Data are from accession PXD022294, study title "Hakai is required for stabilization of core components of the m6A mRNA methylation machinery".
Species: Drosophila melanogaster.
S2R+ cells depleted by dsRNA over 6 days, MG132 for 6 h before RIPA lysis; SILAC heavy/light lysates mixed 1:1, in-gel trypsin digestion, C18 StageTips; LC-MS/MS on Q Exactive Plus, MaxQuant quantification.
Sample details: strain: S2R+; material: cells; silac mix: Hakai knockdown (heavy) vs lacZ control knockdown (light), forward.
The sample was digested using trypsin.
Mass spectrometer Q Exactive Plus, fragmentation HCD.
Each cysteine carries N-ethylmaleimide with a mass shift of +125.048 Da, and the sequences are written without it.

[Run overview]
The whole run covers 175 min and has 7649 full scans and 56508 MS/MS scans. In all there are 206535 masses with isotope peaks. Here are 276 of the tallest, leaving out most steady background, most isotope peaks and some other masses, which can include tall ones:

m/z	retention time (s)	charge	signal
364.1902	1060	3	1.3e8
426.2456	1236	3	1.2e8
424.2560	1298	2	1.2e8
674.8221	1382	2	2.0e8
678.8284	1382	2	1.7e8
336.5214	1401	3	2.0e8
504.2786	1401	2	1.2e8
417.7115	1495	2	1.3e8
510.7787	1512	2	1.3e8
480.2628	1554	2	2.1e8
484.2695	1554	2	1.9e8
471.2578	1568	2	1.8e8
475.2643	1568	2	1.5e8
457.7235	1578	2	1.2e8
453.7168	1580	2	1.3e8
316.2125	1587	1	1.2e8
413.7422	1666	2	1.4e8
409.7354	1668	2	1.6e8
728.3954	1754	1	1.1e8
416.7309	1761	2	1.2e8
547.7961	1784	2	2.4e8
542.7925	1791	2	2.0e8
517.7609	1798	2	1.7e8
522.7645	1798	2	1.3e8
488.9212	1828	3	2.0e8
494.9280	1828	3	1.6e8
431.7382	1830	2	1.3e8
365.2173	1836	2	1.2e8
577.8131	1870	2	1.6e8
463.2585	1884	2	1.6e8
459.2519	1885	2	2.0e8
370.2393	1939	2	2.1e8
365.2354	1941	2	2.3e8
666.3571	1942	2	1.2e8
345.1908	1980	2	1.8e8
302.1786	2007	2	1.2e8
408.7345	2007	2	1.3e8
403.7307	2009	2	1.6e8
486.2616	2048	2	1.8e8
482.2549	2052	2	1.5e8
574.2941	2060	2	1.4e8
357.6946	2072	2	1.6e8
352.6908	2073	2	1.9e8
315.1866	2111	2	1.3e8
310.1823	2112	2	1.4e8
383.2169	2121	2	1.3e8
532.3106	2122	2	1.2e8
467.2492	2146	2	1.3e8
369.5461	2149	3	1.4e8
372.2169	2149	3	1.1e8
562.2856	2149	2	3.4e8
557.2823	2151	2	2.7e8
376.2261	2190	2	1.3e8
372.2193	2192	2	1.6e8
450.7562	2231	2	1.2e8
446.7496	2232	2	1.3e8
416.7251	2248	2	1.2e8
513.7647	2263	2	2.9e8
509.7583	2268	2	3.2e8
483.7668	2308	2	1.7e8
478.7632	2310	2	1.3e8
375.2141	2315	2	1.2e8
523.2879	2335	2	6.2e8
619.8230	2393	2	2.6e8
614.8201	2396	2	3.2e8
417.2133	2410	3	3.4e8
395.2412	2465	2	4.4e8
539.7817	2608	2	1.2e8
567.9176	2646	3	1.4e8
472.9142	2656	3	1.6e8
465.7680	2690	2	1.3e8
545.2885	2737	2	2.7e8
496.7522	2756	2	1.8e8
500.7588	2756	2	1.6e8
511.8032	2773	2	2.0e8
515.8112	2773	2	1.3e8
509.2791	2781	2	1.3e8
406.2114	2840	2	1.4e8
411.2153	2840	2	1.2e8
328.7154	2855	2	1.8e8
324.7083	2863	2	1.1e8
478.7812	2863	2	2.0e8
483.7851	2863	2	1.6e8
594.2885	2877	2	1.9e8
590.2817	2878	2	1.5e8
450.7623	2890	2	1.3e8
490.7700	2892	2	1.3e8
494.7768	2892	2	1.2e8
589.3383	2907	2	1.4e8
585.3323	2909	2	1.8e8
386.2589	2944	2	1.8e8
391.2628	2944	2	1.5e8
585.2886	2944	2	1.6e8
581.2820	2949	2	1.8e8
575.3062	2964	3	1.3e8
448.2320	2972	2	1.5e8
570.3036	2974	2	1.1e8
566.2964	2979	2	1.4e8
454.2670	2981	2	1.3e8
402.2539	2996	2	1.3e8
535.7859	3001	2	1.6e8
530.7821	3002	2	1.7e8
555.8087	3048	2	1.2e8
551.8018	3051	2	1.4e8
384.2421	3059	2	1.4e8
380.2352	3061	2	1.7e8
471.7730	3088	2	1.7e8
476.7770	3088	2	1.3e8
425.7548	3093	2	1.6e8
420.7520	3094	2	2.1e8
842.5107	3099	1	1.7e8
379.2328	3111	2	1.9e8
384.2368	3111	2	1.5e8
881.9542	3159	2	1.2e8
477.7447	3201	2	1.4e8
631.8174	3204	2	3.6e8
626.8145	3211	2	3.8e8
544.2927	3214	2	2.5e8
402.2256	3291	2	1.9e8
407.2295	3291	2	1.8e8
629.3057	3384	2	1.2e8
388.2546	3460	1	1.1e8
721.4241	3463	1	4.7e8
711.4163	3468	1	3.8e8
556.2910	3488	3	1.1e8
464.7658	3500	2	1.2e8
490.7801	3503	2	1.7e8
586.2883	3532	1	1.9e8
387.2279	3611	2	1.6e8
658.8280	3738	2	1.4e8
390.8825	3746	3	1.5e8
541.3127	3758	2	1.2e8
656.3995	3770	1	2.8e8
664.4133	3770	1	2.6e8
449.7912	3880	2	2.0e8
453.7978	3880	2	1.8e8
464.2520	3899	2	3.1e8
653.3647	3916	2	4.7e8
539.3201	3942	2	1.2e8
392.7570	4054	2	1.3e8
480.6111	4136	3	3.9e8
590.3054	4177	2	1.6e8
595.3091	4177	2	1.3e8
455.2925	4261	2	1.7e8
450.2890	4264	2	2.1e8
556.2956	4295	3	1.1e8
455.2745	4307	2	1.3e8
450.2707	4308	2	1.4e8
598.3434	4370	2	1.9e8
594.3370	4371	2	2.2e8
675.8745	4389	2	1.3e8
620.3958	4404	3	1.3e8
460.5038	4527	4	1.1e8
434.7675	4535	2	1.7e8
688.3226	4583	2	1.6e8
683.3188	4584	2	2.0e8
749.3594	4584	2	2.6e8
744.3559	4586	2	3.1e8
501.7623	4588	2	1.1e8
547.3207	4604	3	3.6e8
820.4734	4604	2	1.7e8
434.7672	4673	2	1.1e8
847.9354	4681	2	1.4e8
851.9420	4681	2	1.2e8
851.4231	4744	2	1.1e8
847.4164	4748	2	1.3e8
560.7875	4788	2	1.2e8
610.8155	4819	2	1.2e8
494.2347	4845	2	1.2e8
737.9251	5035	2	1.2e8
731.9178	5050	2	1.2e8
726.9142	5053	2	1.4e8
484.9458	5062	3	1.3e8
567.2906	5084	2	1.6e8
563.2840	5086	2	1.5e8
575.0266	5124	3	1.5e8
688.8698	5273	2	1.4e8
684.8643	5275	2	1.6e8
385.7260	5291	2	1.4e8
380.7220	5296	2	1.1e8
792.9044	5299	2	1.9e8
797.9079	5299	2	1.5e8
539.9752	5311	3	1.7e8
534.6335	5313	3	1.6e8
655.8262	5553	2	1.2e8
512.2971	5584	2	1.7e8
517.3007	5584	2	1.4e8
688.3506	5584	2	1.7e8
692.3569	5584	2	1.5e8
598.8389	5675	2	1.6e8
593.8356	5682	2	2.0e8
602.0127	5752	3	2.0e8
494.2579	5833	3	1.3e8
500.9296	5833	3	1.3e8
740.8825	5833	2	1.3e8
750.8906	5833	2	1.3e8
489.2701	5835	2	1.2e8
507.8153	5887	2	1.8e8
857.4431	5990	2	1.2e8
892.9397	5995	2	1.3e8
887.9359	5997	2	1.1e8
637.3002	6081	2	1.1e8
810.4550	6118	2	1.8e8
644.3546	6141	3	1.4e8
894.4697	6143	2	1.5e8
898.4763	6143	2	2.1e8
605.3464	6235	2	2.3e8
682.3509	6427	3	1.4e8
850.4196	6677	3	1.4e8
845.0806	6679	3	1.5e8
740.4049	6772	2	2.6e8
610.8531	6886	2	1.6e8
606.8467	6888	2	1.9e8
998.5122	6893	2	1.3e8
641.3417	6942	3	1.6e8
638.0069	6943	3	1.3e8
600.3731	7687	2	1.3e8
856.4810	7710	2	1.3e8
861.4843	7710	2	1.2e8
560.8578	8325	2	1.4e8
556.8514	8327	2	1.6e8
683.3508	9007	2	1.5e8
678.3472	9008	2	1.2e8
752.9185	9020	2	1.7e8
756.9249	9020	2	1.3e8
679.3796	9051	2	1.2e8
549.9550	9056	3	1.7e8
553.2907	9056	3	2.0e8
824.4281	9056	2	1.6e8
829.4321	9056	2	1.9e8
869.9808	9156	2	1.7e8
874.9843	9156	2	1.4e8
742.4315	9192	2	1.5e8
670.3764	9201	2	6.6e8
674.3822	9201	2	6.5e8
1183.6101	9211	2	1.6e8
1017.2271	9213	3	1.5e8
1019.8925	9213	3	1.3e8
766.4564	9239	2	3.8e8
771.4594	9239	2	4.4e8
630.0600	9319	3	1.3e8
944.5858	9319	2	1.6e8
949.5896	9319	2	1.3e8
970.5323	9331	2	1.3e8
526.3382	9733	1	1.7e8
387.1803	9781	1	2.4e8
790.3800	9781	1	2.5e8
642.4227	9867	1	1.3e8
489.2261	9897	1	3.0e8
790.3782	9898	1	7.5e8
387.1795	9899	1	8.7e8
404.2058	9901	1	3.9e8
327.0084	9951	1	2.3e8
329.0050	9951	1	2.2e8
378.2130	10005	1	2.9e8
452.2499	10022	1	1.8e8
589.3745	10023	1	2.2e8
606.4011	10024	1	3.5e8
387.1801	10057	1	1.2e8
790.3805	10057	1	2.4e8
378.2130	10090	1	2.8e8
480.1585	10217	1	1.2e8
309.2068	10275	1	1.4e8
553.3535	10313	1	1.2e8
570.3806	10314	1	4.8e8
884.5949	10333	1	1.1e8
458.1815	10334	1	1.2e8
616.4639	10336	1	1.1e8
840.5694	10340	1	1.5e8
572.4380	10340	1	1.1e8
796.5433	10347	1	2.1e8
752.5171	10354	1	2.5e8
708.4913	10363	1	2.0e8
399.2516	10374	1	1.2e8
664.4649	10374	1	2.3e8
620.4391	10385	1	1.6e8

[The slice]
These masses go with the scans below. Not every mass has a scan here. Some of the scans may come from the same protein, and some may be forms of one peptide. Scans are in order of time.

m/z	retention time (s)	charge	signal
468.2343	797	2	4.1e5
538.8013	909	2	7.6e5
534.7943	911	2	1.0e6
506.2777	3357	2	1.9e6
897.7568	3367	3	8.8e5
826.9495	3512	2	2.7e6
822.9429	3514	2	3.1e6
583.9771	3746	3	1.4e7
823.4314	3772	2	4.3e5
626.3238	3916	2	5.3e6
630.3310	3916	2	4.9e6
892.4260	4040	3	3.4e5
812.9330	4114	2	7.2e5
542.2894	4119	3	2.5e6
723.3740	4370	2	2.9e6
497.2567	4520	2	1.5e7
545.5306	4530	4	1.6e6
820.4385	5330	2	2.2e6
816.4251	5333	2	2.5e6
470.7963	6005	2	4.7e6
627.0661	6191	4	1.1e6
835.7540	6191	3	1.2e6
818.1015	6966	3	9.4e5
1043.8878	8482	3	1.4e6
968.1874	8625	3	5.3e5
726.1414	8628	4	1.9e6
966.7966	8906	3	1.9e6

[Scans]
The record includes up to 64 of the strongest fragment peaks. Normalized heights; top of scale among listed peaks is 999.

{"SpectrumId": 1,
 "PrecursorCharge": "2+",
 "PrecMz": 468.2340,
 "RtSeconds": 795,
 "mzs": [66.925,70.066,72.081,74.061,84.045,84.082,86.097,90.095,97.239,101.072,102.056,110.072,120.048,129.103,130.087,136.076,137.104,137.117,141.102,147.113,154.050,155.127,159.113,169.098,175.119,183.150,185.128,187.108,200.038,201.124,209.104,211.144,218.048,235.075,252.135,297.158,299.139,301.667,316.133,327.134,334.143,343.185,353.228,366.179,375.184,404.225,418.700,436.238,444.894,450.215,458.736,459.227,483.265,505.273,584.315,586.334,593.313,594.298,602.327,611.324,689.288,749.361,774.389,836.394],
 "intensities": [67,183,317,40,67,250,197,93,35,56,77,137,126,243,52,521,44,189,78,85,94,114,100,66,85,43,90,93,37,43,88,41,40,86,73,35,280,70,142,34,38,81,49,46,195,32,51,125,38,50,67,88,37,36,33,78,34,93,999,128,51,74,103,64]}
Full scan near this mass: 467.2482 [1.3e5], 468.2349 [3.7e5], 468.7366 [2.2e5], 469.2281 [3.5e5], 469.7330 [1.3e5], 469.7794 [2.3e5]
Proposed sequence: VSM(ox)PTTQR (prob. 0.99)
What each peak is: y(1) at 175.119, y(3) at 404.225, y(4) at 505.273, y(5) at 602.327, y(5)²⁺ at 301.667, y(6) at 749.361, y(6)²⁺ at 375.184, y(7) at 836.394, y(7)²⁺ at 418.700, b(2) at 187.108, b(3) at 334.143, y(5)-H2O at 584.315, y(6)-CH4SO²⁺ at 343.185, y(6)-H2O²⁺ at 366.179, b(2)-H2O at 169.098, b(3)-H2O at 316.133, a(2) at 159.113, precursor-CH4SO²⁺ at 436.238, precursor-H2O²⁺ at 459.227, P immonium at 70.066, V immonium at 72.081, T immonium at 74.061, Q-NH3 immonium at 84.045, Q immonium at 101.072

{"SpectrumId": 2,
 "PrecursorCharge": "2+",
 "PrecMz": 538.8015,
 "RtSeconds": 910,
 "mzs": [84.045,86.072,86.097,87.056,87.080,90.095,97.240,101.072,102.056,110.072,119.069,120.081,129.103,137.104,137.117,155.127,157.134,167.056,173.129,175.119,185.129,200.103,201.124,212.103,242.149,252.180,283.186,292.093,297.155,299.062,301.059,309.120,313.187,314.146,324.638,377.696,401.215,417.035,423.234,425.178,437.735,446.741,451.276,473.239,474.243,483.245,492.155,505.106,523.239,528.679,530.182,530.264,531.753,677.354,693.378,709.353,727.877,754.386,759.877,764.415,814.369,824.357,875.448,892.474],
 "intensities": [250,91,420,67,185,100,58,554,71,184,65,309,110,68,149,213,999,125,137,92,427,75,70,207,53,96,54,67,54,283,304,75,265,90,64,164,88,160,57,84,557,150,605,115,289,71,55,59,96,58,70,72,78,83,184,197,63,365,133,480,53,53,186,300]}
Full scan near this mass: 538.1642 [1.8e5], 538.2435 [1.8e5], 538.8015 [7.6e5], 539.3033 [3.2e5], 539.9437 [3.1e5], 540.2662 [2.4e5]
Proposed sequence: AIQANQPAQK(+8) (prob. 0.99)
What each peak is: y(1) at 155.127, y(2) at 283.186, y(4) at 451.276, y(6) at 693.378, y(7) at 764.415, y(8) at 892.474, y(8)²⁺ at 446.741, b(2) at 185.129, b(3) at 313.187, y(1)-H2O at 137.117, y(8)-NH3 at 875.448, a(2) at 157.134, int QPA at 297.155, int QAN at 314.146, Q-NH3 immonium at 84.045, L/I immonium at 86.097, N immonium at 87.056, Q immonium at 101.072

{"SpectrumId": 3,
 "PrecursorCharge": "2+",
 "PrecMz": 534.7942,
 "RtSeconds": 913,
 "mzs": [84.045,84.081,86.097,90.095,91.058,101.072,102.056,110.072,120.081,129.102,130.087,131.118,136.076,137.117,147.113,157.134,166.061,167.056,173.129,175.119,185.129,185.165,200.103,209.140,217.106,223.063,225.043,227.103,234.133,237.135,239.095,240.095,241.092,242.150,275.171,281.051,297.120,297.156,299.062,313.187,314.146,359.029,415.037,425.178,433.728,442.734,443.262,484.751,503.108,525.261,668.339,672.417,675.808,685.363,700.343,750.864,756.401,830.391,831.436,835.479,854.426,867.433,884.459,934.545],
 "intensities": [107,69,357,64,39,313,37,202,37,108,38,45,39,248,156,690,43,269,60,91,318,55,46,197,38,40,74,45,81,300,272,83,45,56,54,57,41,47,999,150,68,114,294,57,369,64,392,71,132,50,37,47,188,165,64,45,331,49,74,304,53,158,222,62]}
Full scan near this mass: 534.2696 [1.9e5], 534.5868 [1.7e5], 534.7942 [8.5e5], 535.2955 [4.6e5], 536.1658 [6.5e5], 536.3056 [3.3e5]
Relative to scan 2, this peptide measures about 8.01 Da lighter. The peaks in common include scan 2's b(2) and b(3). Shifted by that mass: that scan's y(1) to 147.113, y(2) to 275.171, y(4) to 443.262, y(6) to 685.363, y(7) to 756.401.
Proposed sequence: AIQANQPAQK (prob. 0.99)
What each peak is: y(1) at 147.113, y(2) at 275.171, y(4) at 443.262, y(6) at 685.363, y(7) at 756.401, y(8) at 884.459, y(8)²⁺ at 442.734, b(2) at 185.129, b(3) at 313.187, y(1)-H2O at 129.102, y(1)-NH3 at 130.087, y(6)-NH3 at 668.339, y(8)-NH3 at 867.433, a(2) at 157.134, int QPA at 297.156, int QAN at 314.146, Q-NH3 immonium at 84.045, K-NH3 immonium at 84.081, L/I immonium at 86.097, Q immonium at 101.072

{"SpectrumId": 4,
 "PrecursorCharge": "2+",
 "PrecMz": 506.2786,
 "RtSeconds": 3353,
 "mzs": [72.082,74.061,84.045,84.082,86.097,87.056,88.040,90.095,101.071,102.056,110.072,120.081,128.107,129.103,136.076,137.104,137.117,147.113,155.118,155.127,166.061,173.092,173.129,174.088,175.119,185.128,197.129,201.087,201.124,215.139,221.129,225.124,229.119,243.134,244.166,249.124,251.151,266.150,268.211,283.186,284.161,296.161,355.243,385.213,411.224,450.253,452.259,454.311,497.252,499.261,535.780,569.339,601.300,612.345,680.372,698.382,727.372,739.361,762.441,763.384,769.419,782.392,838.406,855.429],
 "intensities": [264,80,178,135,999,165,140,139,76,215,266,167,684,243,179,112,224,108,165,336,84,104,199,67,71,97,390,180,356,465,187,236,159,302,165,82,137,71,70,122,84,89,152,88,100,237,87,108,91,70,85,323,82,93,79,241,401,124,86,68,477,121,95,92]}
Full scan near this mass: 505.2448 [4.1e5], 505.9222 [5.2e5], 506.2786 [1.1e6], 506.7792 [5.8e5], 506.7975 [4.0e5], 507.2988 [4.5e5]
Proposed sequence: ELAEDVSIK(+8) (prob. 0.99)
What each peak is: y(1) at 155.127, y(2) at 268.211, y(3) at 355.243, y(4) at 454.311, y(5) at 569.339, y(6) at 698.382, y(7) at 769.419, y(7)²⁺ at 385.213, b(2) at 243.134, y(1)-H2O at 137.117, y(6)-H2O at 680.372, b(2)-H2O at 225.124, b(3)-H2O at 296.161, a(1) at 102.056, a(2) at 215.139, V immonium at 72.082, E-H2O immonium at 84.045, L/I immonium at 86.097, D immonium at 88.040

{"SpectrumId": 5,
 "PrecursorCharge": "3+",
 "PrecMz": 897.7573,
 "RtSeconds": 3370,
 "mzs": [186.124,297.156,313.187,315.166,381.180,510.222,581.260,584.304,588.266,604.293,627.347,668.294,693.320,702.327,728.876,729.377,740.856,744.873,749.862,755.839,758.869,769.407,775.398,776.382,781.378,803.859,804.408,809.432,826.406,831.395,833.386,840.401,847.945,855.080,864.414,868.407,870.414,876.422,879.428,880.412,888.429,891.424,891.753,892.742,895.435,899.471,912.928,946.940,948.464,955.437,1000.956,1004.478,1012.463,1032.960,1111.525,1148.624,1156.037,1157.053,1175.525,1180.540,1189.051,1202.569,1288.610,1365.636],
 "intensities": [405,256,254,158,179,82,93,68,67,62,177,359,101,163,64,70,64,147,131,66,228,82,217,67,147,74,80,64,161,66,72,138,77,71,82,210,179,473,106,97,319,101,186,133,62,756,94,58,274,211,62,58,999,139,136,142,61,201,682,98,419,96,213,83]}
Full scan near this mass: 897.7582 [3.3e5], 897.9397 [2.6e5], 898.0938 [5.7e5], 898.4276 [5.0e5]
Proposed sequence: (ac)-SGKPSKPSSPSSSM(ox)LYGSSISAESM(ox)K (prob. 0.90)
What each peak is: y(3) at 381.180, y(4) at 510.222, y(5) at 581.260, y(6) at 668.294, y(7) at 781.378, y(8) at 868.407, y(9) at 955.437, y(10) at 1012.463, y(11) at 1175.525, y(11)²⁺ at 588.266, y(12) at 1288.610, y(20)²⁺ at 1032.960, y(23)²⁺ at 1189.051, b(3) at 315.166, b(6) at 627.347, b(14)²⁺ at 702.327, b(15)²⁺ at 758.869, b(16)²⁺ at 840.401, b(23)²⁺ at 1156.037, y(6)-CH4SO at 604.293, y(8)-CH4SO at 804.408, y(10)-CH4SO at 948.464, y(11)-CH4SO at 1111.525, y(20)-CH4SO²⁺ at 1000.956, y(23)-CH4SO²⁺ at 1157.053, y(23)-NH3²⁺ at 1180.540, b(3)-H2O at 297.156, b(14)-H2O²⁺ at 693.320, b(15)-H2O²⁺ at 749.862, b(16)-H2O²⁺ at 831.395, b(19)-H2O²⁺ at 946.940, precursor-CH4SO³⁺ at 876.422, precursor-H2O³⁺ at 891.753, int GK at 186.124, int KPS at 313.187, int PSKPSS at 584.304

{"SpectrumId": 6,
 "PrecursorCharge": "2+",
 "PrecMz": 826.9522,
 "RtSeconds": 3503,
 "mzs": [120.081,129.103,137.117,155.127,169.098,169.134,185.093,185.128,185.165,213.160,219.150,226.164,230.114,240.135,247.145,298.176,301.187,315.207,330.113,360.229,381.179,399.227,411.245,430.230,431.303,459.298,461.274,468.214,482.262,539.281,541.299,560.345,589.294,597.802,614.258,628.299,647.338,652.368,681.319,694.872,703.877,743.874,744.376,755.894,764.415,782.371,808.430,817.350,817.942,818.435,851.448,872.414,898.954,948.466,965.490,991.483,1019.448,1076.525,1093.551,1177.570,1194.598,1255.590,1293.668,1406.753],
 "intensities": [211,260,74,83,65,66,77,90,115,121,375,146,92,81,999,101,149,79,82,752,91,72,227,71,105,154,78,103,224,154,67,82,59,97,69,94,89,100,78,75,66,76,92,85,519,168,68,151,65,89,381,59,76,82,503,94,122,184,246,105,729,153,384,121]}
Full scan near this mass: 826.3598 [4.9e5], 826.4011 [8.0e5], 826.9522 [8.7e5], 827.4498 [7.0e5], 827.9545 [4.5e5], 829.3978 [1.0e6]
Proposed sequence: FVIVTQNSPQQGQAK(+8) (prob. 0.99)
What each peak is: y(1) at 155.127, y(2) at 226.164, y(4) at 411.245, y(7) at 764.415, y(8) at 851.448, y(9) at 965.490, y(10) at 1093.551, y(11) at 1194.598, y(11)²⁺ at 597.802, y(12) at 1293.668, y(12)²⁺ at 647.338, y(13) at 1406.753, y(13)²⁺ at 703.877, b(2) at 247.145, b(3) at 360.229, b(4) at 459.298, b(5) at 560.345, y(1)-H2O at 137.117, y(9)-NH3 at 948.466, y(10)-NH3 at 1076.525, y(11)-NH3 at 1177.570, y(11)-NH3²⁺ at 589.294, y(13)-H2O²⁺ at 694.872, a(2) at 219.150, a(4) at 431.303, precursor-H2O²⁺ at 817.942, precursor-NH3²⁺ at 818.435, int SP at 185.093, int VI-CO at 185.165, int VI at 213.160, int TQ at 230.114, F immonium at 120.081

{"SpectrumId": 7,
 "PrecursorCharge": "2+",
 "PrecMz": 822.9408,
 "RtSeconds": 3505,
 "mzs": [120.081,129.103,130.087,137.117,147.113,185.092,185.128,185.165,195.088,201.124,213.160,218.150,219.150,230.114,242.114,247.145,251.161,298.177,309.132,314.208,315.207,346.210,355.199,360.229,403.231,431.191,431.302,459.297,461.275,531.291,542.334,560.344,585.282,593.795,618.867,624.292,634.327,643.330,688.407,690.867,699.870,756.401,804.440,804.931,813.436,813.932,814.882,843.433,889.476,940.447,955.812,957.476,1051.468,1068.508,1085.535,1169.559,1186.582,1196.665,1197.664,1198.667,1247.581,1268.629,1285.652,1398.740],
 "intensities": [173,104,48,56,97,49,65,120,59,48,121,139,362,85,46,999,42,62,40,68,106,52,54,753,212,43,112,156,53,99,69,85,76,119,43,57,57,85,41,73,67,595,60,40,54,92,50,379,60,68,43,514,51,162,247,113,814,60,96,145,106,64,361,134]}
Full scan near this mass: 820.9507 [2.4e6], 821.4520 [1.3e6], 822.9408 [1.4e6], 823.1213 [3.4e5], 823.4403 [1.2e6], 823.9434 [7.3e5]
Relative to scan 6, the neutral mass is about 8.02 Da lighter. Shared peaks include that scan's b(2), b(3), b(4) and b(5). Shifted by that mass: that scan's y(4) to 403.231, y(7) to 756.401, y(8) to 843.433, y(9) to 957.476, y(10) to 1085.535.
Proposed sequence: FVIVTQNSPQQGQAK (prob. 0.99)
What each peak is: y(1) at 147.113, y(2) at 218.150, y(3) at 346.210, y(4) at 403.231, y(5) at 531.291, y(7) at 756.401, y(8) at 843.433, y(9) at 957.476, y(10) at 1085.535, y(11) at 1186.582, y(11)²⁺ at 593.795, y(12) at 1285.652, y(12)²⁺ at 643.330, y(13) at 1398.740, y(13)²⁺ at 699.870, b(2) at 247.145, b(3) at 360.229, b(4) at 459.297, b(5) at 560.344, b(6) at 688.407, b(8) at 889.476, y(1)-H2O at 129.103, y(1)-NH3 at 130.087, y(2)-NH3 at 201.124, y(9)-NH3 at 940.447, y(10)-NH3 at 1068.508, y(11)-NH3 at 1169.559, y(11)-NH3²⁺ at 585.282, y(12)-NH3 at 1268.629, y(12)-H2O²⁺ at 634.327, y(13)-H2O²⁺ at 690.867, b(5)-H2O at 542.334, a(2) at 219.150, a(4) at 431.302, precursor-H2O²⁺ at 813.932, int SP at 185.092, int VI-CO at 185.165, int VI at 213.160, int TQ at 230.114, int IVT at 314.208, int TQNS at 431.191, F immonium at 120.081

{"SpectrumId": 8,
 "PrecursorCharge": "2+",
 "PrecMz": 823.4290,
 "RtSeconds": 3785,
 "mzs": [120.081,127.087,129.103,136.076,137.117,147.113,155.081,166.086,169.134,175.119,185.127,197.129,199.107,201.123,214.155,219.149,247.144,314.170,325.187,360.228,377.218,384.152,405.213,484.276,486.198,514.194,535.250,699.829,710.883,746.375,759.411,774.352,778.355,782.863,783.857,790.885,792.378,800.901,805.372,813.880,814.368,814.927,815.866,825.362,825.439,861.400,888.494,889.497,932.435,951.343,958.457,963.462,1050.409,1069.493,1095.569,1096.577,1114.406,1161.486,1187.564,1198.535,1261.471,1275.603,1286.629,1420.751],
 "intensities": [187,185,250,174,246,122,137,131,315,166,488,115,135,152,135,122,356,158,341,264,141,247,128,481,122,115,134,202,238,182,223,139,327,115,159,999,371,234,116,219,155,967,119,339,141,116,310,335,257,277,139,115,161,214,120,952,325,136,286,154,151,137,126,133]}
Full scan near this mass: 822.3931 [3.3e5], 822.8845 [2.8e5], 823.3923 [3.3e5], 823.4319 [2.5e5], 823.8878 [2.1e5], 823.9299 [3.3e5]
Proposed sequence: FVIVTQNSPQ(deam)QGQAK (prob. 0.15) / FVIVTQN(deam)SPQQGQAK (prob. 0.15) / FVIVTQNSPQQ(deam)GQAK (prob. 0.15) / FVIVTQNSPQQGQ(deam)AK (prob. 0.10)
What each peak is (best match): y(1) at 147.113, y(9) at 958.457, y(11) at 1187.564, y(12) at 1286.629, b(2) at 247.144, b(3) at 360.228, y(1)-H2O at 129.103, y(2)-NH3 at 201.123, y(10)-NH3 at 1069.493, y(10)-NH3²⁺ at 535.250, a(2) at 219.149, F immonium at 120.081

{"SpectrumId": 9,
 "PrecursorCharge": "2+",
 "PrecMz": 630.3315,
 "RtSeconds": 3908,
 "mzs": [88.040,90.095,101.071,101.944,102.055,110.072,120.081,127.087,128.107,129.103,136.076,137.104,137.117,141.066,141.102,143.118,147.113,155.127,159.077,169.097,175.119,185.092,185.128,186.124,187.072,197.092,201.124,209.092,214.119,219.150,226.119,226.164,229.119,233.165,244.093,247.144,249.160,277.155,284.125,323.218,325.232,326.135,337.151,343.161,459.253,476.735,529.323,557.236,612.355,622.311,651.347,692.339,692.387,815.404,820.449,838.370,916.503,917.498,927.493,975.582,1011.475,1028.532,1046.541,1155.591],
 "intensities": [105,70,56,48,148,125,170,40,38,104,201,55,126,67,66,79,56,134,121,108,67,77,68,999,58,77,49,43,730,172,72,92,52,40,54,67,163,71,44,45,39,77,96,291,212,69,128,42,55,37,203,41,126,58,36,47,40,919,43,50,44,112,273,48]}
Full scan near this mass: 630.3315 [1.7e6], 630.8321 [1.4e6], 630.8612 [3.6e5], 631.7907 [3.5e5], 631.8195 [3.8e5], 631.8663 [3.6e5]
Proposed sequence: NVEPQYGFVAK(+8) (prob. 0.99)
What each peak is: y(1) at 155.127, y(2) at 226.164, y(3) at 325.232, y(5) at 529.323, y(6) at 692.387, y(7) at 820.449, y(8) at 917.498, y(8)²⁺ at 459.253, y(9) at 1046.541, b(2) at 214.119, b(3) at 343.161, y(1)-H2O at 137.117, y(9)-H2O at 1028.532, b(2)-NH3 at 197.092, b(3)-NH3 at 326.135, a(2) at 186.124, int VE-CO at 201.124, int FV-CO at 219.150, int PQ at 226.119, int VE at 229.119, int FV at 247.144, int PQYGFV at 692.339, Q immonium at 101.071, E immonium at 102.055, F immonium at 120.081, Y immonium at 136.076

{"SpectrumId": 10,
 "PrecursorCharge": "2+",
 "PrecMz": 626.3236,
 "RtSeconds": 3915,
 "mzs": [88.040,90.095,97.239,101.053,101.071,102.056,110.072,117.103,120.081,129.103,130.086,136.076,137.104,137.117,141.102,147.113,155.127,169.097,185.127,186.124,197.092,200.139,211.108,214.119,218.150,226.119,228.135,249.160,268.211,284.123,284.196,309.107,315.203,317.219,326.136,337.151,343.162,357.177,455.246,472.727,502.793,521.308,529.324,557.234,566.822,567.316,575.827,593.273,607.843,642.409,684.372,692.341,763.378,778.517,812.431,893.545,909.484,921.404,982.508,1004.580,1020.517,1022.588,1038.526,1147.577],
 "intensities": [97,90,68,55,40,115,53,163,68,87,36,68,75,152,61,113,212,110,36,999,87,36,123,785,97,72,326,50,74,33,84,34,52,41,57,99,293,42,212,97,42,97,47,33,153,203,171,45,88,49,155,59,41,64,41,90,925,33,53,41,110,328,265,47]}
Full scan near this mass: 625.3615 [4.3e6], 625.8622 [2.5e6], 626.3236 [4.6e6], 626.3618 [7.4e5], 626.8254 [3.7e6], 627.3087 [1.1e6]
Compared with scan 9, this peptide measures about 8.02 Da lighter. Shared peaks include that scan's b(2) and b(3). Shifted by that mass: that scan's y(1) to 147.113, y(2) to 218.150, y(3) to 317.219, y(5) to 521.308, y(6) to 684.372.
Proposed sequence: NVEPQYGFVAK (prob. 0.99)
What each peak is: y(1) at 147.113, y(2) at 218.150, y(3) at 317.219, y(5) at 521.308, y(6) at 684.372, y(7) at 812.431, y(8) at 909.484, y(8)²⁺ at 455.246, y(9) at 1038.526, b(2) at 214.119, b(3) at 343.162, y(1)-H2O at 129.103, y(1)-NH3 at 130.086, y(2)-H2O at 200.139, y(9)-H2O at 1020.517, b(2)-NH3 at 197.092, b(3)-NH3 at 326.136, a(2) at 186.124, int PQ at 226.119, int PQYGF at 593.273, int PQYGFV at 692.341, Q immonium at 101.071, E immonium at 102.056, F immonium at 120.081, Y immonium at 136.076

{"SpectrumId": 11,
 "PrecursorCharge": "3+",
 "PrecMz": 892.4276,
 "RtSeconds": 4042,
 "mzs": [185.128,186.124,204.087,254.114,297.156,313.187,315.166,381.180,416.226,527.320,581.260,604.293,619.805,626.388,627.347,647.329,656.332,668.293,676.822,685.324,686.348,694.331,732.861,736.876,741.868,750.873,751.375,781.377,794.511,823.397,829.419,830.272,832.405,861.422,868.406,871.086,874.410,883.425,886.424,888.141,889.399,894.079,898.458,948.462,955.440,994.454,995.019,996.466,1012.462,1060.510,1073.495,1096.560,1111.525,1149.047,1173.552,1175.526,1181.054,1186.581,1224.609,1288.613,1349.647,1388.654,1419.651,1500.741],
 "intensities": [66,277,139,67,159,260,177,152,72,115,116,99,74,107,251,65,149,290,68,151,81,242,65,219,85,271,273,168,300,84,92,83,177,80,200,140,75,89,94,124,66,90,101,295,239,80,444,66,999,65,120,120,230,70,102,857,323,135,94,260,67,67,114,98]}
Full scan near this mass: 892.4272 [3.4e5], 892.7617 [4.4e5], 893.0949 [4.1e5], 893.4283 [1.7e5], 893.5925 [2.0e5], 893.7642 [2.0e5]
Compared with scan 5, the neutral mass is about 15.99 Da lighter. The peaks in common include that scan's y(5), y(6), y(7), y(8), y(9), y(10), y(11) and y(12). Moved by the same mass, divided by the ion's charge: that scan's b(14)²⁺ to 694.331, b(15)²⁺ to 750.873, b(16)²⁺ to 832.405, y(23)²⁺ to 1181.054.
Proposed sequence: (ac)-SGKPSKPSSPSSSMLYGSSISAESM(ox)K (prob. 0.99)
What each peak is: y(3) at 381.180, y(5) at 581.260, y(6) at 668.293, y(7) at 781.377, y(8) at 868.406, y(9) at 955.440, y(10) at 1012.462, y(11) at 1175.526, y(12) at 1288.613, y(13) at 1419.651, y(17)²⁺ at 889.399, y(23)²⁺ at 1181.054, b(3) at 315.166, b(6) at 627.347, b(9) at 898.458, b(14)²⁺ at 694.331, b(15) at 1500.741, b(15)²⁺ at 750.873, b(16)²⁺ at 832.405, y(6)-CH4SO at 604.293, y(10)-CH4SO at 948.462, y(10)-H2O at 994.454, y(11)-CH4SO at 1111.525, y(12)-CH4SO at 1224.609, y(23)-CH4SO²⁺ at 1149.047, b(3)-H2O at 297.156, b(13)-H2O²⁺ at 619.805, b(14)-H2O²⁺ at 685.324, b(15)-H2O²⁺ at 741.868, b(16)-H2O²⁺ at 823.397, precursor-CH4SO³⁺ at 871.086, precursor-H2O³⁺ at 886.424, int GK at 186.124, int KPS at 313.187, b(15)²⁺+i at 751.375

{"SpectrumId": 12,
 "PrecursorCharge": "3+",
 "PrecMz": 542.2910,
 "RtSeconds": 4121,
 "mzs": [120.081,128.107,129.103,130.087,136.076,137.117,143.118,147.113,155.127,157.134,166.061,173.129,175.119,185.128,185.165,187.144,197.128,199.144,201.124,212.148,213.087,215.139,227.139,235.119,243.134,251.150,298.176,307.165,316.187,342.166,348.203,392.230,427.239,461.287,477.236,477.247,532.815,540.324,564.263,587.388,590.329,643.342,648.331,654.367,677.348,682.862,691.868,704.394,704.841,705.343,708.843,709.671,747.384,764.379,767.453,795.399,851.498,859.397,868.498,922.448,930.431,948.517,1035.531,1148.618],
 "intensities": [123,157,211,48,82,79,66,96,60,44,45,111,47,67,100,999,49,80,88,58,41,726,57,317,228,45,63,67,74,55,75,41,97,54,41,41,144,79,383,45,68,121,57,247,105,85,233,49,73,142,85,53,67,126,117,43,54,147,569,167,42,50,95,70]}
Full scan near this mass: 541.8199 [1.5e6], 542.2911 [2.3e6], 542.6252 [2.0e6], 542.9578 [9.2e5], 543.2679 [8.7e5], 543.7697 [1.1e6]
Proposed sequence: IEPHLLGTSISNTDK (prob. 0.99)
What each peak is: y(1) at 147.113, y(4) at 477.236, y(5) at 564.263, y(6) at 677.348, y(7) at 764.379, y(9) at 922.448, y(10) at 1035.531, y(12)²⁺ at 643.342, y(13)²⁺ at 691.868, b(2) at 243.134, b(4) at 477.247, b(5) at 590.329, b(9) at 948.517, y(1)-H2O at 129.103, y(1)-NH3 at 130.087, y(13)-H2O²⁺ at 682.862, y(14)-H2O²⁺ at 747.384, a(2) at 215.139, int PHL at 348.203, int PHLL at 461.287

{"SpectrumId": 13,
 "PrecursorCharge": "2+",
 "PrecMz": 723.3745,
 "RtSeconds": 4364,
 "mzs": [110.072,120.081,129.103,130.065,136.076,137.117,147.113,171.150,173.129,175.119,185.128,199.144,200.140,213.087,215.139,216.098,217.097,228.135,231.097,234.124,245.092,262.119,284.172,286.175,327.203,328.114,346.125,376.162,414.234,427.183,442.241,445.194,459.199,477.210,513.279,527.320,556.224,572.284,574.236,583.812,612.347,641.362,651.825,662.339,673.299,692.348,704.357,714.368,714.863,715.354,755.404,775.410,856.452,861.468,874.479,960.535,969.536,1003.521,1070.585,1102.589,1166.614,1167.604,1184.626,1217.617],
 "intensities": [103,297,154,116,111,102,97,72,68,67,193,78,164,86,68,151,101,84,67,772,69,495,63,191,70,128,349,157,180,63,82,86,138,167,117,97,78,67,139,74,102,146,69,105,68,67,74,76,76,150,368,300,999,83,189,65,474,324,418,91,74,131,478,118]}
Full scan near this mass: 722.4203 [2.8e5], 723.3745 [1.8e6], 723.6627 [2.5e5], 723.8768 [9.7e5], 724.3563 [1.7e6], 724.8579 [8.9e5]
Proposed sequence: NFNTLTNNLQTR(+10) (prob. 0.99)
What each peak is: y(1) at 185.128, y(2) at 286.175, y(3) at 414.234, y(4) at 527.320, y(5) at 641.362, y(6) at 755.404, y(7) at 856.452, y(8) at 969.536, y(9) at 1070.585, y(10) at 1184.626, b(2) at 262.119, b(3) at 376.162, b(4) at 477.210, y(10)-H2O at 1166.614, y(10)-NH3 at 1167.604, y(10)-H2O²⁺ at 583.812, b(2)-NH3 at 245.092, b(4)-H2O at 459.199, b(5)-H2O at 572.284, a(2) at 234.124, precursor-H2O²⁺ at 714.368, precursor-NH3²⁺ at 714.863, int NL-CO at 200.140, int TL at 215.139, int NT at 216.098, int NL at 228.135, F immonium at 120.081

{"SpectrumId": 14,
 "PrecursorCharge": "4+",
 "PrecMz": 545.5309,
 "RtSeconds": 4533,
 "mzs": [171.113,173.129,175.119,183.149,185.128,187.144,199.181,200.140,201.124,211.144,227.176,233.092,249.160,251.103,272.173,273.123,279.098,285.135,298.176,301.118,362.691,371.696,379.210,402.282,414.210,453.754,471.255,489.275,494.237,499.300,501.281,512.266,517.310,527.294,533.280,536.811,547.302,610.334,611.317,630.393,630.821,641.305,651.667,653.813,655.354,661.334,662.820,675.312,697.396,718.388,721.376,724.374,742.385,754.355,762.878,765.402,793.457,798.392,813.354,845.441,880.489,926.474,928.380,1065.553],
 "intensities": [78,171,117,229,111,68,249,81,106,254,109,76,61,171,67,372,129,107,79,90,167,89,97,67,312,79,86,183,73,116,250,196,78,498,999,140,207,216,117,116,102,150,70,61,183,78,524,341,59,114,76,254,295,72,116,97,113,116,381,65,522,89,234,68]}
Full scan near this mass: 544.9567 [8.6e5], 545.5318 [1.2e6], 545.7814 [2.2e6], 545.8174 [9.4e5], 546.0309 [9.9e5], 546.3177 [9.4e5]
Proposed sequence: RGEALQSLGSDPGLHEM(ox)LPR (prob. 0.99)
What each peak is: y(1) at 175.119, y(2) at 272.173, y(5) at 661.334, y(6) at 798.392, y(9) at 1065.553, y(9)²⁺ at 533.280, y(12)²⁺ at 662.820, y(14)²⁺ at 762.878, b(4) at 414.210, b(5) at 527.294, b(6) at 655.354, b(7) at 742.385, b(7)²⁺ at 371.696, y(9)-CH4SO²⁺ at 501.281, y(12)-CH4SO²⁺ at 630.821, y(12)-H2O²⁺ at 653.813, b(7)-H2O at 724.374, b(7)-H2O²⁺ at 362.691, a(5) at 499.300

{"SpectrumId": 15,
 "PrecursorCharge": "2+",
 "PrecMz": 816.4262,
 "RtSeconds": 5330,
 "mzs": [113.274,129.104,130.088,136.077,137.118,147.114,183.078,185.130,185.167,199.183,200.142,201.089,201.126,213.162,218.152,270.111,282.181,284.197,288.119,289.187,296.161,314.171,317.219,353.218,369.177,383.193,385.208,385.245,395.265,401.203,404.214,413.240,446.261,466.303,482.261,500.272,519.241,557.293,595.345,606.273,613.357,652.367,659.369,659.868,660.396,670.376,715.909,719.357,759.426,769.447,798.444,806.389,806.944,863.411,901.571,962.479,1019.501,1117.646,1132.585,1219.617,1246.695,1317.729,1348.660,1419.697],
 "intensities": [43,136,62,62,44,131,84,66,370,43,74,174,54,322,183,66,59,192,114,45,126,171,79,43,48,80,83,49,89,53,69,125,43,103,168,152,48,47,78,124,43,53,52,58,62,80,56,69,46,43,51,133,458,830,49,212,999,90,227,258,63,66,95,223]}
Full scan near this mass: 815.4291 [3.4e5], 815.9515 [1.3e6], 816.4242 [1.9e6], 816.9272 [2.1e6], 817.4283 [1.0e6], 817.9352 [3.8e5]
Proposed sequence: VIAESIGVGSLSDDAAK (prob. 0.90)
What each peak is: y(1) at 147.114, y(2) at 218.152, y(3) at 289.187, y(4) at 404.214, y(5) at 519.241, y(6) at 606.273, y(7) at 719.357, y(8) at 806.389, y(9) at 863.411, y(10) at 962.479, y(11) at 1019.501, y(12) at 1132.585, y(13) at 1219.617, y(14) at 1348.660, y(15) at 1419.697, b(2) at 213.162, b(3) at 284.197, b(4) at 413.240, b(5) at 500.272, b(6) at 613.357, b(7) at 670.376, b(8) at 769.447, y(1)-H2O at 129.104, y(1)-NH3 at 130.088, y(2)-H2O at 200.142, y(2)-NH3 at 201.126, b(5)-H2O at 482.261, b(6)-H2O at 595.345, b(7)-H2O at 652.367, a(2) at 185.167, a(4) at 385.245, int AE-H2O at 183.078, int IA at 185.130, int AE at 201.089, int AES-H2O at 270.111, int AES at 288.119, int IAE-H2O at 296.161, int IAE at 314.171, int IAES at 401.203

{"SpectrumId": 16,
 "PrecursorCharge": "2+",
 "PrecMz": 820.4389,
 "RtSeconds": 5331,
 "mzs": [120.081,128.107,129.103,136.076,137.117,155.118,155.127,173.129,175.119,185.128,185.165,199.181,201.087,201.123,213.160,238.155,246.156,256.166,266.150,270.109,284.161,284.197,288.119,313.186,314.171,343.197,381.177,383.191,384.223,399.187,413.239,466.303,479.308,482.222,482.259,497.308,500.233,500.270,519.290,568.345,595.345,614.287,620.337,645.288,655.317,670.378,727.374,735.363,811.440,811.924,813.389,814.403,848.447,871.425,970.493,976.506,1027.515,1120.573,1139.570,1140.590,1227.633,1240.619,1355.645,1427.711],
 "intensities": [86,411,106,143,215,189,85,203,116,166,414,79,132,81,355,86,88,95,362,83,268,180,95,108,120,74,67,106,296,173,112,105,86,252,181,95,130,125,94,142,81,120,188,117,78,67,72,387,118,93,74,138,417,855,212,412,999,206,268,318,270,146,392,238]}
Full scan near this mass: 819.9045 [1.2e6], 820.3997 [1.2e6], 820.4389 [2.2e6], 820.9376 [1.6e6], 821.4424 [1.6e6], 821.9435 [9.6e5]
Compared with scan 15, the neutral mass is about 8.03 Da heavier. The peaks in common include scan 15's b(2), b(3), b(4), b(5) and b(7). Shifted by that mass: scan 15's y(6) to 614.287, y(7) to 727.374, y(8) to 814.403, y(9) to 871.425, y(10) to 970.493.
Proposed sequence: VIAESIGVGSLSDDAAK(+8) (prob. 0.99)
What each peak is: y(1) at 155.127, y(6) at 614.287, y(7) at 727.374, y(8) at 814.403, y(9) at 871.425, y(10) at 970.493, y(11) at 1027.515, y(12) at 1140.590, y(13) at 1227.633, y(15) at 1427.711, b(2) at 213.160, b(3) at 284.197, b(4) at 413.239, b(5) at 500.270, b(7) at 670.378, y(1)-H2O at 137.117, b(5)-H2O at 482.259, b(6)-H2O at 595.345, a(2) at 185.165, precursor-NH3²⁺ at 811.924, int SI-CO at 173.129, int IA at 185.128, int AE at 201.087, int SI at 201.123, int AES-H2O at 270.109, int AES at 288.119, int IAE at 314.171

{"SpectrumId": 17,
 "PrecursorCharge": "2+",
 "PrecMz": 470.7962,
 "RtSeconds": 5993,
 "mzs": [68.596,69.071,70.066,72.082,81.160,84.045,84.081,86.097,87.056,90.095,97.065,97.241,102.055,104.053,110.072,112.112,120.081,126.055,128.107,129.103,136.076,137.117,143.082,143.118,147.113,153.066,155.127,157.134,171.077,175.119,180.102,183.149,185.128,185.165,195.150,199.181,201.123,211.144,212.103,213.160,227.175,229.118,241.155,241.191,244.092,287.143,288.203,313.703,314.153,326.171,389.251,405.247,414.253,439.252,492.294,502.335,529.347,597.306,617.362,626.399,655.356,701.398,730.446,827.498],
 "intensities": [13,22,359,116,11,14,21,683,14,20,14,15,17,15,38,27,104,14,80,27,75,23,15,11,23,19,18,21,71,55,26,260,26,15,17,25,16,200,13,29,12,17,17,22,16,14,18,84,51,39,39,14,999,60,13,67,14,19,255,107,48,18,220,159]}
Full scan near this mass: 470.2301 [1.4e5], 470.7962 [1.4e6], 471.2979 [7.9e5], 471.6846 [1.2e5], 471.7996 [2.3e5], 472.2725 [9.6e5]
Proposed sequence: IPLDLTLR (prob. 0.99)
What each peak is: y(1) at 175.119, y(2) at 288.203, y(3) at 389.251, y(4) at 502.335, y(5) at 617.362, y(6) at 730.446, y(7) at 827.498, y(7)²⁺ at 414.253, b(2) at 211.144, b(4) at 439.252, y(7)-H2O²⁺ at 405.247, a(2) at 183.149, int LD-CO at 201.123, int LD at 229.118, int PLD at 326.171, P immonium at 70.066, L/I immonium at 86.097

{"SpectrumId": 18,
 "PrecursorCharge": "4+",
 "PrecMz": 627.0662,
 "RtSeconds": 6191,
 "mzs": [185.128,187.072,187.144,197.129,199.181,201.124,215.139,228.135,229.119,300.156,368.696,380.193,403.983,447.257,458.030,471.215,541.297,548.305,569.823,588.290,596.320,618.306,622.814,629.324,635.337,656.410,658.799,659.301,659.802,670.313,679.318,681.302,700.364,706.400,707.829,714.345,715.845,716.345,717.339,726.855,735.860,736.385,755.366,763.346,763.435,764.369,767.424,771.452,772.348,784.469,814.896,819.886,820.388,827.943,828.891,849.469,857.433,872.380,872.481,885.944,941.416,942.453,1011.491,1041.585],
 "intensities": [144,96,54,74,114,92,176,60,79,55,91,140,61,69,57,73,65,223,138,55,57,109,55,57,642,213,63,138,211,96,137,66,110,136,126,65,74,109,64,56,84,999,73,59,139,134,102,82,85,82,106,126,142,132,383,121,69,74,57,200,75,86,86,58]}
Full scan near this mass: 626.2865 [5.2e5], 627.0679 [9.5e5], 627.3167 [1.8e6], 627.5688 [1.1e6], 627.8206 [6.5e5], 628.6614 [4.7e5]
Proposed sequence: ELHFTEDKEIDLGEITSTNSVK (prob. 0.90)
What each peak is: y(4) at 447.257, y(5) at 548.305, y(6) at 635.337, y(7) at 736.385, y(7)²⁺ at 368.696, y(8) at 849.469, b(3) at 380.193, b(7) at 872.380, b(11)²⁺ at 679.318, b(12)²⁺ at 735.860, b(13)²⁺ at 764.369, b(14)²⁺ at 828.891, y(6)-NH3 at 618.306, b(11)-H2O²⁺ at 670.313, b(12)-H2O²⁺ at 726.855, b(13)-H2O²⁺ at 755.366, b(14)-H2O²⁺ at 819.886, a(2) at 215.139, precursor-NH3⁴⁺ at 622.814, int GE at 187.072, int ID-CO at 201.124, int ID at 229.119, int LGE at 300.156, b(14)-H2O²⁺+i at 820.388

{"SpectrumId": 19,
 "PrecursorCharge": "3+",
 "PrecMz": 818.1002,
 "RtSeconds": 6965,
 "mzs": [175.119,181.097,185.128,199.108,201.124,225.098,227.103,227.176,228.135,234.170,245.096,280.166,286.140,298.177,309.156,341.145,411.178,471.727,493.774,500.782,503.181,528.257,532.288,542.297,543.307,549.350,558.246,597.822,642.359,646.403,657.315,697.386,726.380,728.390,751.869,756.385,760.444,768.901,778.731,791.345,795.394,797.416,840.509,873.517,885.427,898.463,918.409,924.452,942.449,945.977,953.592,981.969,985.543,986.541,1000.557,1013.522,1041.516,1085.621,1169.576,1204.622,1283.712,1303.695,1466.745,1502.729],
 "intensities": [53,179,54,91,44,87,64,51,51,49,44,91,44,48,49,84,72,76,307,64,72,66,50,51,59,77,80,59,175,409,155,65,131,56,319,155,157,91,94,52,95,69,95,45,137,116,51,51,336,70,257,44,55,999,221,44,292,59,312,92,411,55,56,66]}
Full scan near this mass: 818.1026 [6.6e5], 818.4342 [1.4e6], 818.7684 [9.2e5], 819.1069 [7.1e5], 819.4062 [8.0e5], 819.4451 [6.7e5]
Proposed sequence: SHWFVVEGVQPTVPENPPPLSK(+8) (prob. 0.99)
What each peak is: y(5) at 549.350, y(6) at 646.403, y(7) at 760.444, y(9) at 986.541, y(9)²⁺ at 493.774, y(10)²⁺ at 543.307, y(12) at 1283.712, y(12)²⁺ at 642.359, b(2) at 225.098, b(3) at 411.178, b(4) at 558.246, b(5) at 657.315, b(6) at 756.385, b(7) at 885.427, b(8) at 942.449, b(8)²⁺ at 471.727, b(9) at 1041.516, b(10) at 1169.576, b(13) at 1466.745, y(13)-H2O²⁺ at 697.386, a(6) at 728.390, a(9) at 1013.522, int PT-H2O at 181.097, int PT at 199.108, int TV at 201.124, int PE at 227.103, int VQ at 228.135, int PTV-H2O at 280.166, int VEG at 286.140, int PTV at 298.177, int NPP at 309.156, int PEN at 341.145

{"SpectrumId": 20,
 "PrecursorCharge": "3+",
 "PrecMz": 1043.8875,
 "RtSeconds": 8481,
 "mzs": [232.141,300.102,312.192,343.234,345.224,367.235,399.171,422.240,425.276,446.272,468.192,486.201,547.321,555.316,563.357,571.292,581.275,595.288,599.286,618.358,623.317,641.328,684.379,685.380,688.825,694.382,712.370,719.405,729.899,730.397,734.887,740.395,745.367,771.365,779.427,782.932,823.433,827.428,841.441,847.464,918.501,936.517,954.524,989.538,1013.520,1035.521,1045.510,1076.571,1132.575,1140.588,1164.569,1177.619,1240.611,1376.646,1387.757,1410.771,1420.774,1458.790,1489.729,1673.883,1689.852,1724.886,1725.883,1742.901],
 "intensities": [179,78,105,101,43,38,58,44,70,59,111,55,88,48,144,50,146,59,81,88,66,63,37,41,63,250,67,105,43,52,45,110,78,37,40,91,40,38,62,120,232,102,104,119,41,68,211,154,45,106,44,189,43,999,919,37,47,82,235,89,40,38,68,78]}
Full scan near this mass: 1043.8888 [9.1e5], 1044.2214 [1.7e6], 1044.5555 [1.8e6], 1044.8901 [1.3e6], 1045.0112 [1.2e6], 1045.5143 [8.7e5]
Proposed sequence: NAPASSIVTLSSNTINTAPITSAAQTATTIGR (prob. 0.99)
What each peak is: y(2) at 232.141, y(3) at 345.224, y(4) at 446.272, y(5) at 547.321, y(6) at 618.358, y(7) at 719.405, y(8) at 847.464, y(9) at 918.501, y(10) at 989.538, y(11) at 1076.571, y(12) at 1177.619, y(14) at 1387.757, y(14)²⁺ at 694.382, y(15) at 1458.790, y(15)²⁺ at 729.899, y(17) at 1673.883, b(7) at 641.328, b(8) at 740.395, b(9) at 841.441, b(10) at 954.524, b(18) at 1742.901, y(14)-H2O²⁺ at 685.380, b(7)-H2O at 623.317, b(9)-H2O at 823.433, b(10)-H2O at 936.517, b(18)-H2O at 1724.886, int PIT at 312.192, int PASSIV at 555.316, y(15)²⁺+i at 730.397, b(18)-H2O+i at 1725.883
Likely also present: ACVSILPDEGTFNVDNIR, charge 2, m/z 1044.50; its peaks: b(2) at 300.102, b(3) at 399.171, b(4) at 486.201, b(5) at 599.286, b(6) at 712.370, y(9) at 1035.521, y(10) at 1164.569, y(12) at 1376.646, y(13) at 1489.729, y(15) at 1689.852

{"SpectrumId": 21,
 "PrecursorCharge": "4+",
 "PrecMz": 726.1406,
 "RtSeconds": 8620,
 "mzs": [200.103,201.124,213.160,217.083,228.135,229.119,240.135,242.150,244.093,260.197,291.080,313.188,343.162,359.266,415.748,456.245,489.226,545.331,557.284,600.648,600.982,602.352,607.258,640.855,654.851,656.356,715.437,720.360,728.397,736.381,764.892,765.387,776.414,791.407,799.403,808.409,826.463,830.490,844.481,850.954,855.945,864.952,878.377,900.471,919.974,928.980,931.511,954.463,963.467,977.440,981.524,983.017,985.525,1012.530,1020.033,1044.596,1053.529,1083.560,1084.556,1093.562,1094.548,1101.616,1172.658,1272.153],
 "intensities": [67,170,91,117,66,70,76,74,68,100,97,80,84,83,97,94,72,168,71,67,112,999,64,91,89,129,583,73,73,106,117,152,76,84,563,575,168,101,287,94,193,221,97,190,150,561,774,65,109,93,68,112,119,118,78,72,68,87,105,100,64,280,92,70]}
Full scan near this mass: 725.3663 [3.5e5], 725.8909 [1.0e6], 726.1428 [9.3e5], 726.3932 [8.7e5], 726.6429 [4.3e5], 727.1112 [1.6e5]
Proposed sequence: ALQNDKTHLSSLYGSIAGLSELGGEVIK as its M+1 isotope (prob. 0.99)
What each peak is: y(2) at 260.197, y(3) at 359.266, y(5) at 545.331, y(6) at 602.352, y(7) at 715.437, y(8) at 844.481, y(9) at 931.511, y(10) at 1044.596, y(11) at 1101.616, y(12) at 1172.658, b(3) at 313.188, b(12)²⁺ at 654.851, b(13)²⁺ at 736.381, b(14)²⁺ at 764.892, b(15)²⁺ at 808.409, b(16)²⁺ at 864.952, b(17)²⁺ at 900.471, b(17)³⁺ at 600.648, b(18)²⁺ at 928.980, b(19)²⁺ at 985.525, b(21)²⁺ at 1093.562, y(8)-H2O at 826.463, b(15)-H2O²⁺ at 799.403, b(16)-H2O²⁺ at 855.945, b(18)-H2O²⁺ at 919.974, b(20)-H2O²⁺ at 1020.033, b(21)-H2O²⁺ at 1084.556, int LS at 201.124, int VI at 213.160, int SE at 217.083, int LGG at 228.135, int EV at 229.119, int LQ at 242.150, int GGE at 244.093, int GGEV at 343.162, b(17)³⁺+i at 600.982, b(14)²⁺+i at 765.387

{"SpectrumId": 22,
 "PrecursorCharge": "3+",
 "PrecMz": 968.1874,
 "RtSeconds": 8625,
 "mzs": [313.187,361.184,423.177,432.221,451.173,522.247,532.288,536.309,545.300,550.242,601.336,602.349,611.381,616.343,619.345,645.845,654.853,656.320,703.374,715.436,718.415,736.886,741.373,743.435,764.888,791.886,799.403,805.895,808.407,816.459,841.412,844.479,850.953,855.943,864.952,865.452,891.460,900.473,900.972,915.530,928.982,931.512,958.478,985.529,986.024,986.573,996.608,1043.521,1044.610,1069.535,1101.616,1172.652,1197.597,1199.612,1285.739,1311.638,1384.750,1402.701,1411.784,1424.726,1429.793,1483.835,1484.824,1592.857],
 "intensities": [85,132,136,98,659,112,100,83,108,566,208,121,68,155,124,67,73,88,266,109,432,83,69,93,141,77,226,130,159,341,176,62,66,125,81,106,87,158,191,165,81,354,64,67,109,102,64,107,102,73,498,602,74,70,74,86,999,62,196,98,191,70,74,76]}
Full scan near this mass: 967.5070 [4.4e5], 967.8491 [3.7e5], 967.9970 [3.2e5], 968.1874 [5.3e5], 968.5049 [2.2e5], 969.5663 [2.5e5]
Proposed sequence: ALQNDKTHLSSLYGSIAGLSELGGEVIK as its M+2 isotope (prob. 0.90)
What each peak is: y(6) at 602.349, y(7) at 715.436, y(8) at 844.479, y(9) at 931.512, y(11) at 1101.616, y(12) at 1172.652, y(13) at 1285.739, y(15) at 1429.793, y(16) at 1592.857, b(3) at 313.187, b(12)²⁺ at 654.853, b(14)²⁺ at 764.888, b(15)²⁺ at 808.407, b(16)²⁺ at 864.952, b(17)²⁺ at 900.473, b(18)²⁺ at 928.982, b(19)²⁺ at 985.529, y(15)-H2O at 1411.784, b(12)-H2O²⁺ at 645.845, b(15)-H2O²⁺ at 799.403, b(16)-H2O²⁺ at 855.943, b(17)-H2O²⁺ at 891.460, b(16)²⁺+i at 865.452, b(17)²⁺+i at 900.972, b(19)²⁺+i at 986.024

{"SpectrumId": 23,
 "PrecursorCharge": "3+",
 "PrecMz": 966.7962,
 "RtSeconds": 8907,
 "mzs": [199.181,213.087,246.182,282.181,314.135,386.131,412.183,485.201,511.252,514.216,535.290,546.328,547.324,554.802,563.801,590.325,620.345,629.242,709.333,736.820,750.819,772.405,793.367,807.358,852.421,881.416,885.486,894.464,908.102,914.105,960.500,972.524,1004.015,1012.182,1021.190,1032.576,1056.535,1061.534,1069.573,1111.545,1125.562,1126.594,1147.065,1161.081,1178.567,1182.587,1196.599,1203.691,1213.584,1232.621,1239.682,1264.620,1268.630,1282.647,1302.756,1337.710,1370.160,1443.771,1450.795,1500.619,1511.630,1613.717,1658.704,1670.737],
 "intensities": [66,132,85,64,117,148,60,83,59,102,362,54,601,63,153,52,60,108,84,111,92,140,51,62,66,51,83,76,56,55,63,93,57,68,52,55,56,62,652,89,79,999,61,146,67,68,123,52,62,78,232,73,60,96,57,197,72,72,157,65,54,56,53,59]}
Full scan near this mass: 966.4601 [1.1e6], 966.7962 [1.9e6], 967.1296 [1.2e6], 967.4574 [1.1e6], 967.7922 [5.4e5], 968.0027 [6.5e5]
Proposed sequence: SAPDTAEDYKNDFGFLGPSLCQAVVK as its M+1 isotope (prob. 0.90)
What each peak is: y(2) at 246.182, y(6) at 772.405, y(7) at 885.486, y(8) at 972.524, y(9) at 1069.573, y(9)²⁺ at 535.290, y(10) at 1126.594, y(10)²⁺ at 563.801, y(11) at 1239.682, y(11)²⁺ at 620.345, y(13) at 1443.771, y(21)²⁺ at 1213.584, y(23)³⁺ at 881.416, y(24)²⁺ at 1370.160, b(14) at 1511.630, b(15) at 1658.704, y(10)-H2O²⁺ at 554.802, int PD at 213.087, int PDT at 314.135, int PDTAE at 514.216, int PDTAED at 629.242

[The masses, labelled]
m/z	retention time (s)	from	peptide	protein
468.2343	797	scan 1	VSM(ox)PTTQR	Taf6
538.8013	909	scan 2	AIQANQPAQK(+8)	Taf6
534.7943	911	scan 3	AIQANQPAQK	Taf6
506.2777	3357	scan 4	ELAEDVSIK(+8)	Taf6
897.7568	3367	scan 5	(ac)-SGKPSKPSSPSSSM(ox)LYGSSISAESM(ox)K	Taf6
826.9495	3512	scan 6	FVIVTQNSPQQGQAK(+8)	Taf6
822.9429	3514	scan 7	FVIVTQNSPQQGQAK	Taf6
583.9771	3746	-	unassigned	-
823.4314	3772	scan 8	FVIVTQNSPQ(deam)QGQAK (only a guess)	Taf6, if the peptide is right
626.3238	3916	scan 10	NVEPQYGFVAK	Taf6
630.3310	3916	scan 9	NVEPQYGFVAK(+8)	Taf6
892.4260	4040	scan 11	(ac)-SGKPSKPSSPSSSMLYGSSISAESM(ox)K	Taf6
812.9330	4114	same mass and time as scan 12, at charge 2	IEPHLLGTSISNTDK	Taf6
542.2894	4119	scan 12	IEPHLLGTSISNTDK	Taf6
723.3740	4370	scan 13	NFNTLTNNLQTR(+10)	Taf6
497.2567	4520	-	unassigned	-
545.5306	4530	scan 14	RGEALQSLGSDPGLHEM(ox)LPR	Taf6
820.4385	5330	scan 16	VIAESIGVGSLSDDAAK(+8)	Taf6
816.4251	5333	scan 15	VIAESIGVGSLSDDAAK	Taf6
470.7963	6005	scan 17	IPLDLTLR	Taf6
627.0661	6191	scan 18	ELHFTEDKEIDLGEITSTNSVK	Taf6
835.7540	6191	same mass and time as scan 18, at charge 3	ELHFTEDKEIDLGEITSTNSVK	Taf6
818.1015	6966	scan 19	SHWFVVEGVQPTVPENPPPLSK(+8)	Taf6
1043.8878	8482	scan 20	NAPASSIVTLSSNTINTAPITSAAQTATTIGR	Taf6
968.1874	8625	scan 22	ALQNDKTHLSSLYGSIAGLSELGGEVIK as its M+2 isotope	Taf6
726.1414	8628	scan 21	ALQNDKTHLSSLYGSIAGLSELGGEVIK as its M+1 isotope	Taf6
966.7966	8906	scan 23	SAPDTAEDYKNDFGFLGPSLCQAVVK as its M+1 isotope	Taf6

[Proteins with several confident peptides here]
- Scans 1, 2, 3, 4, 5, 6, 7, 9, 10, 11, 12, 13, 14, 15, 16, 17, 18, 19, 20, 21, 22 and 23: 16 peptides of Transcription initiation factor TFIID subunit 6 (Taf6, P49847). These scans cover residues 2-53, 86-96, 110-161, 234-253, 338-349, 357-384, 398-412, 435-460, 463-502 and 516-540 of its 606 residues. Scan 8 may belong here too.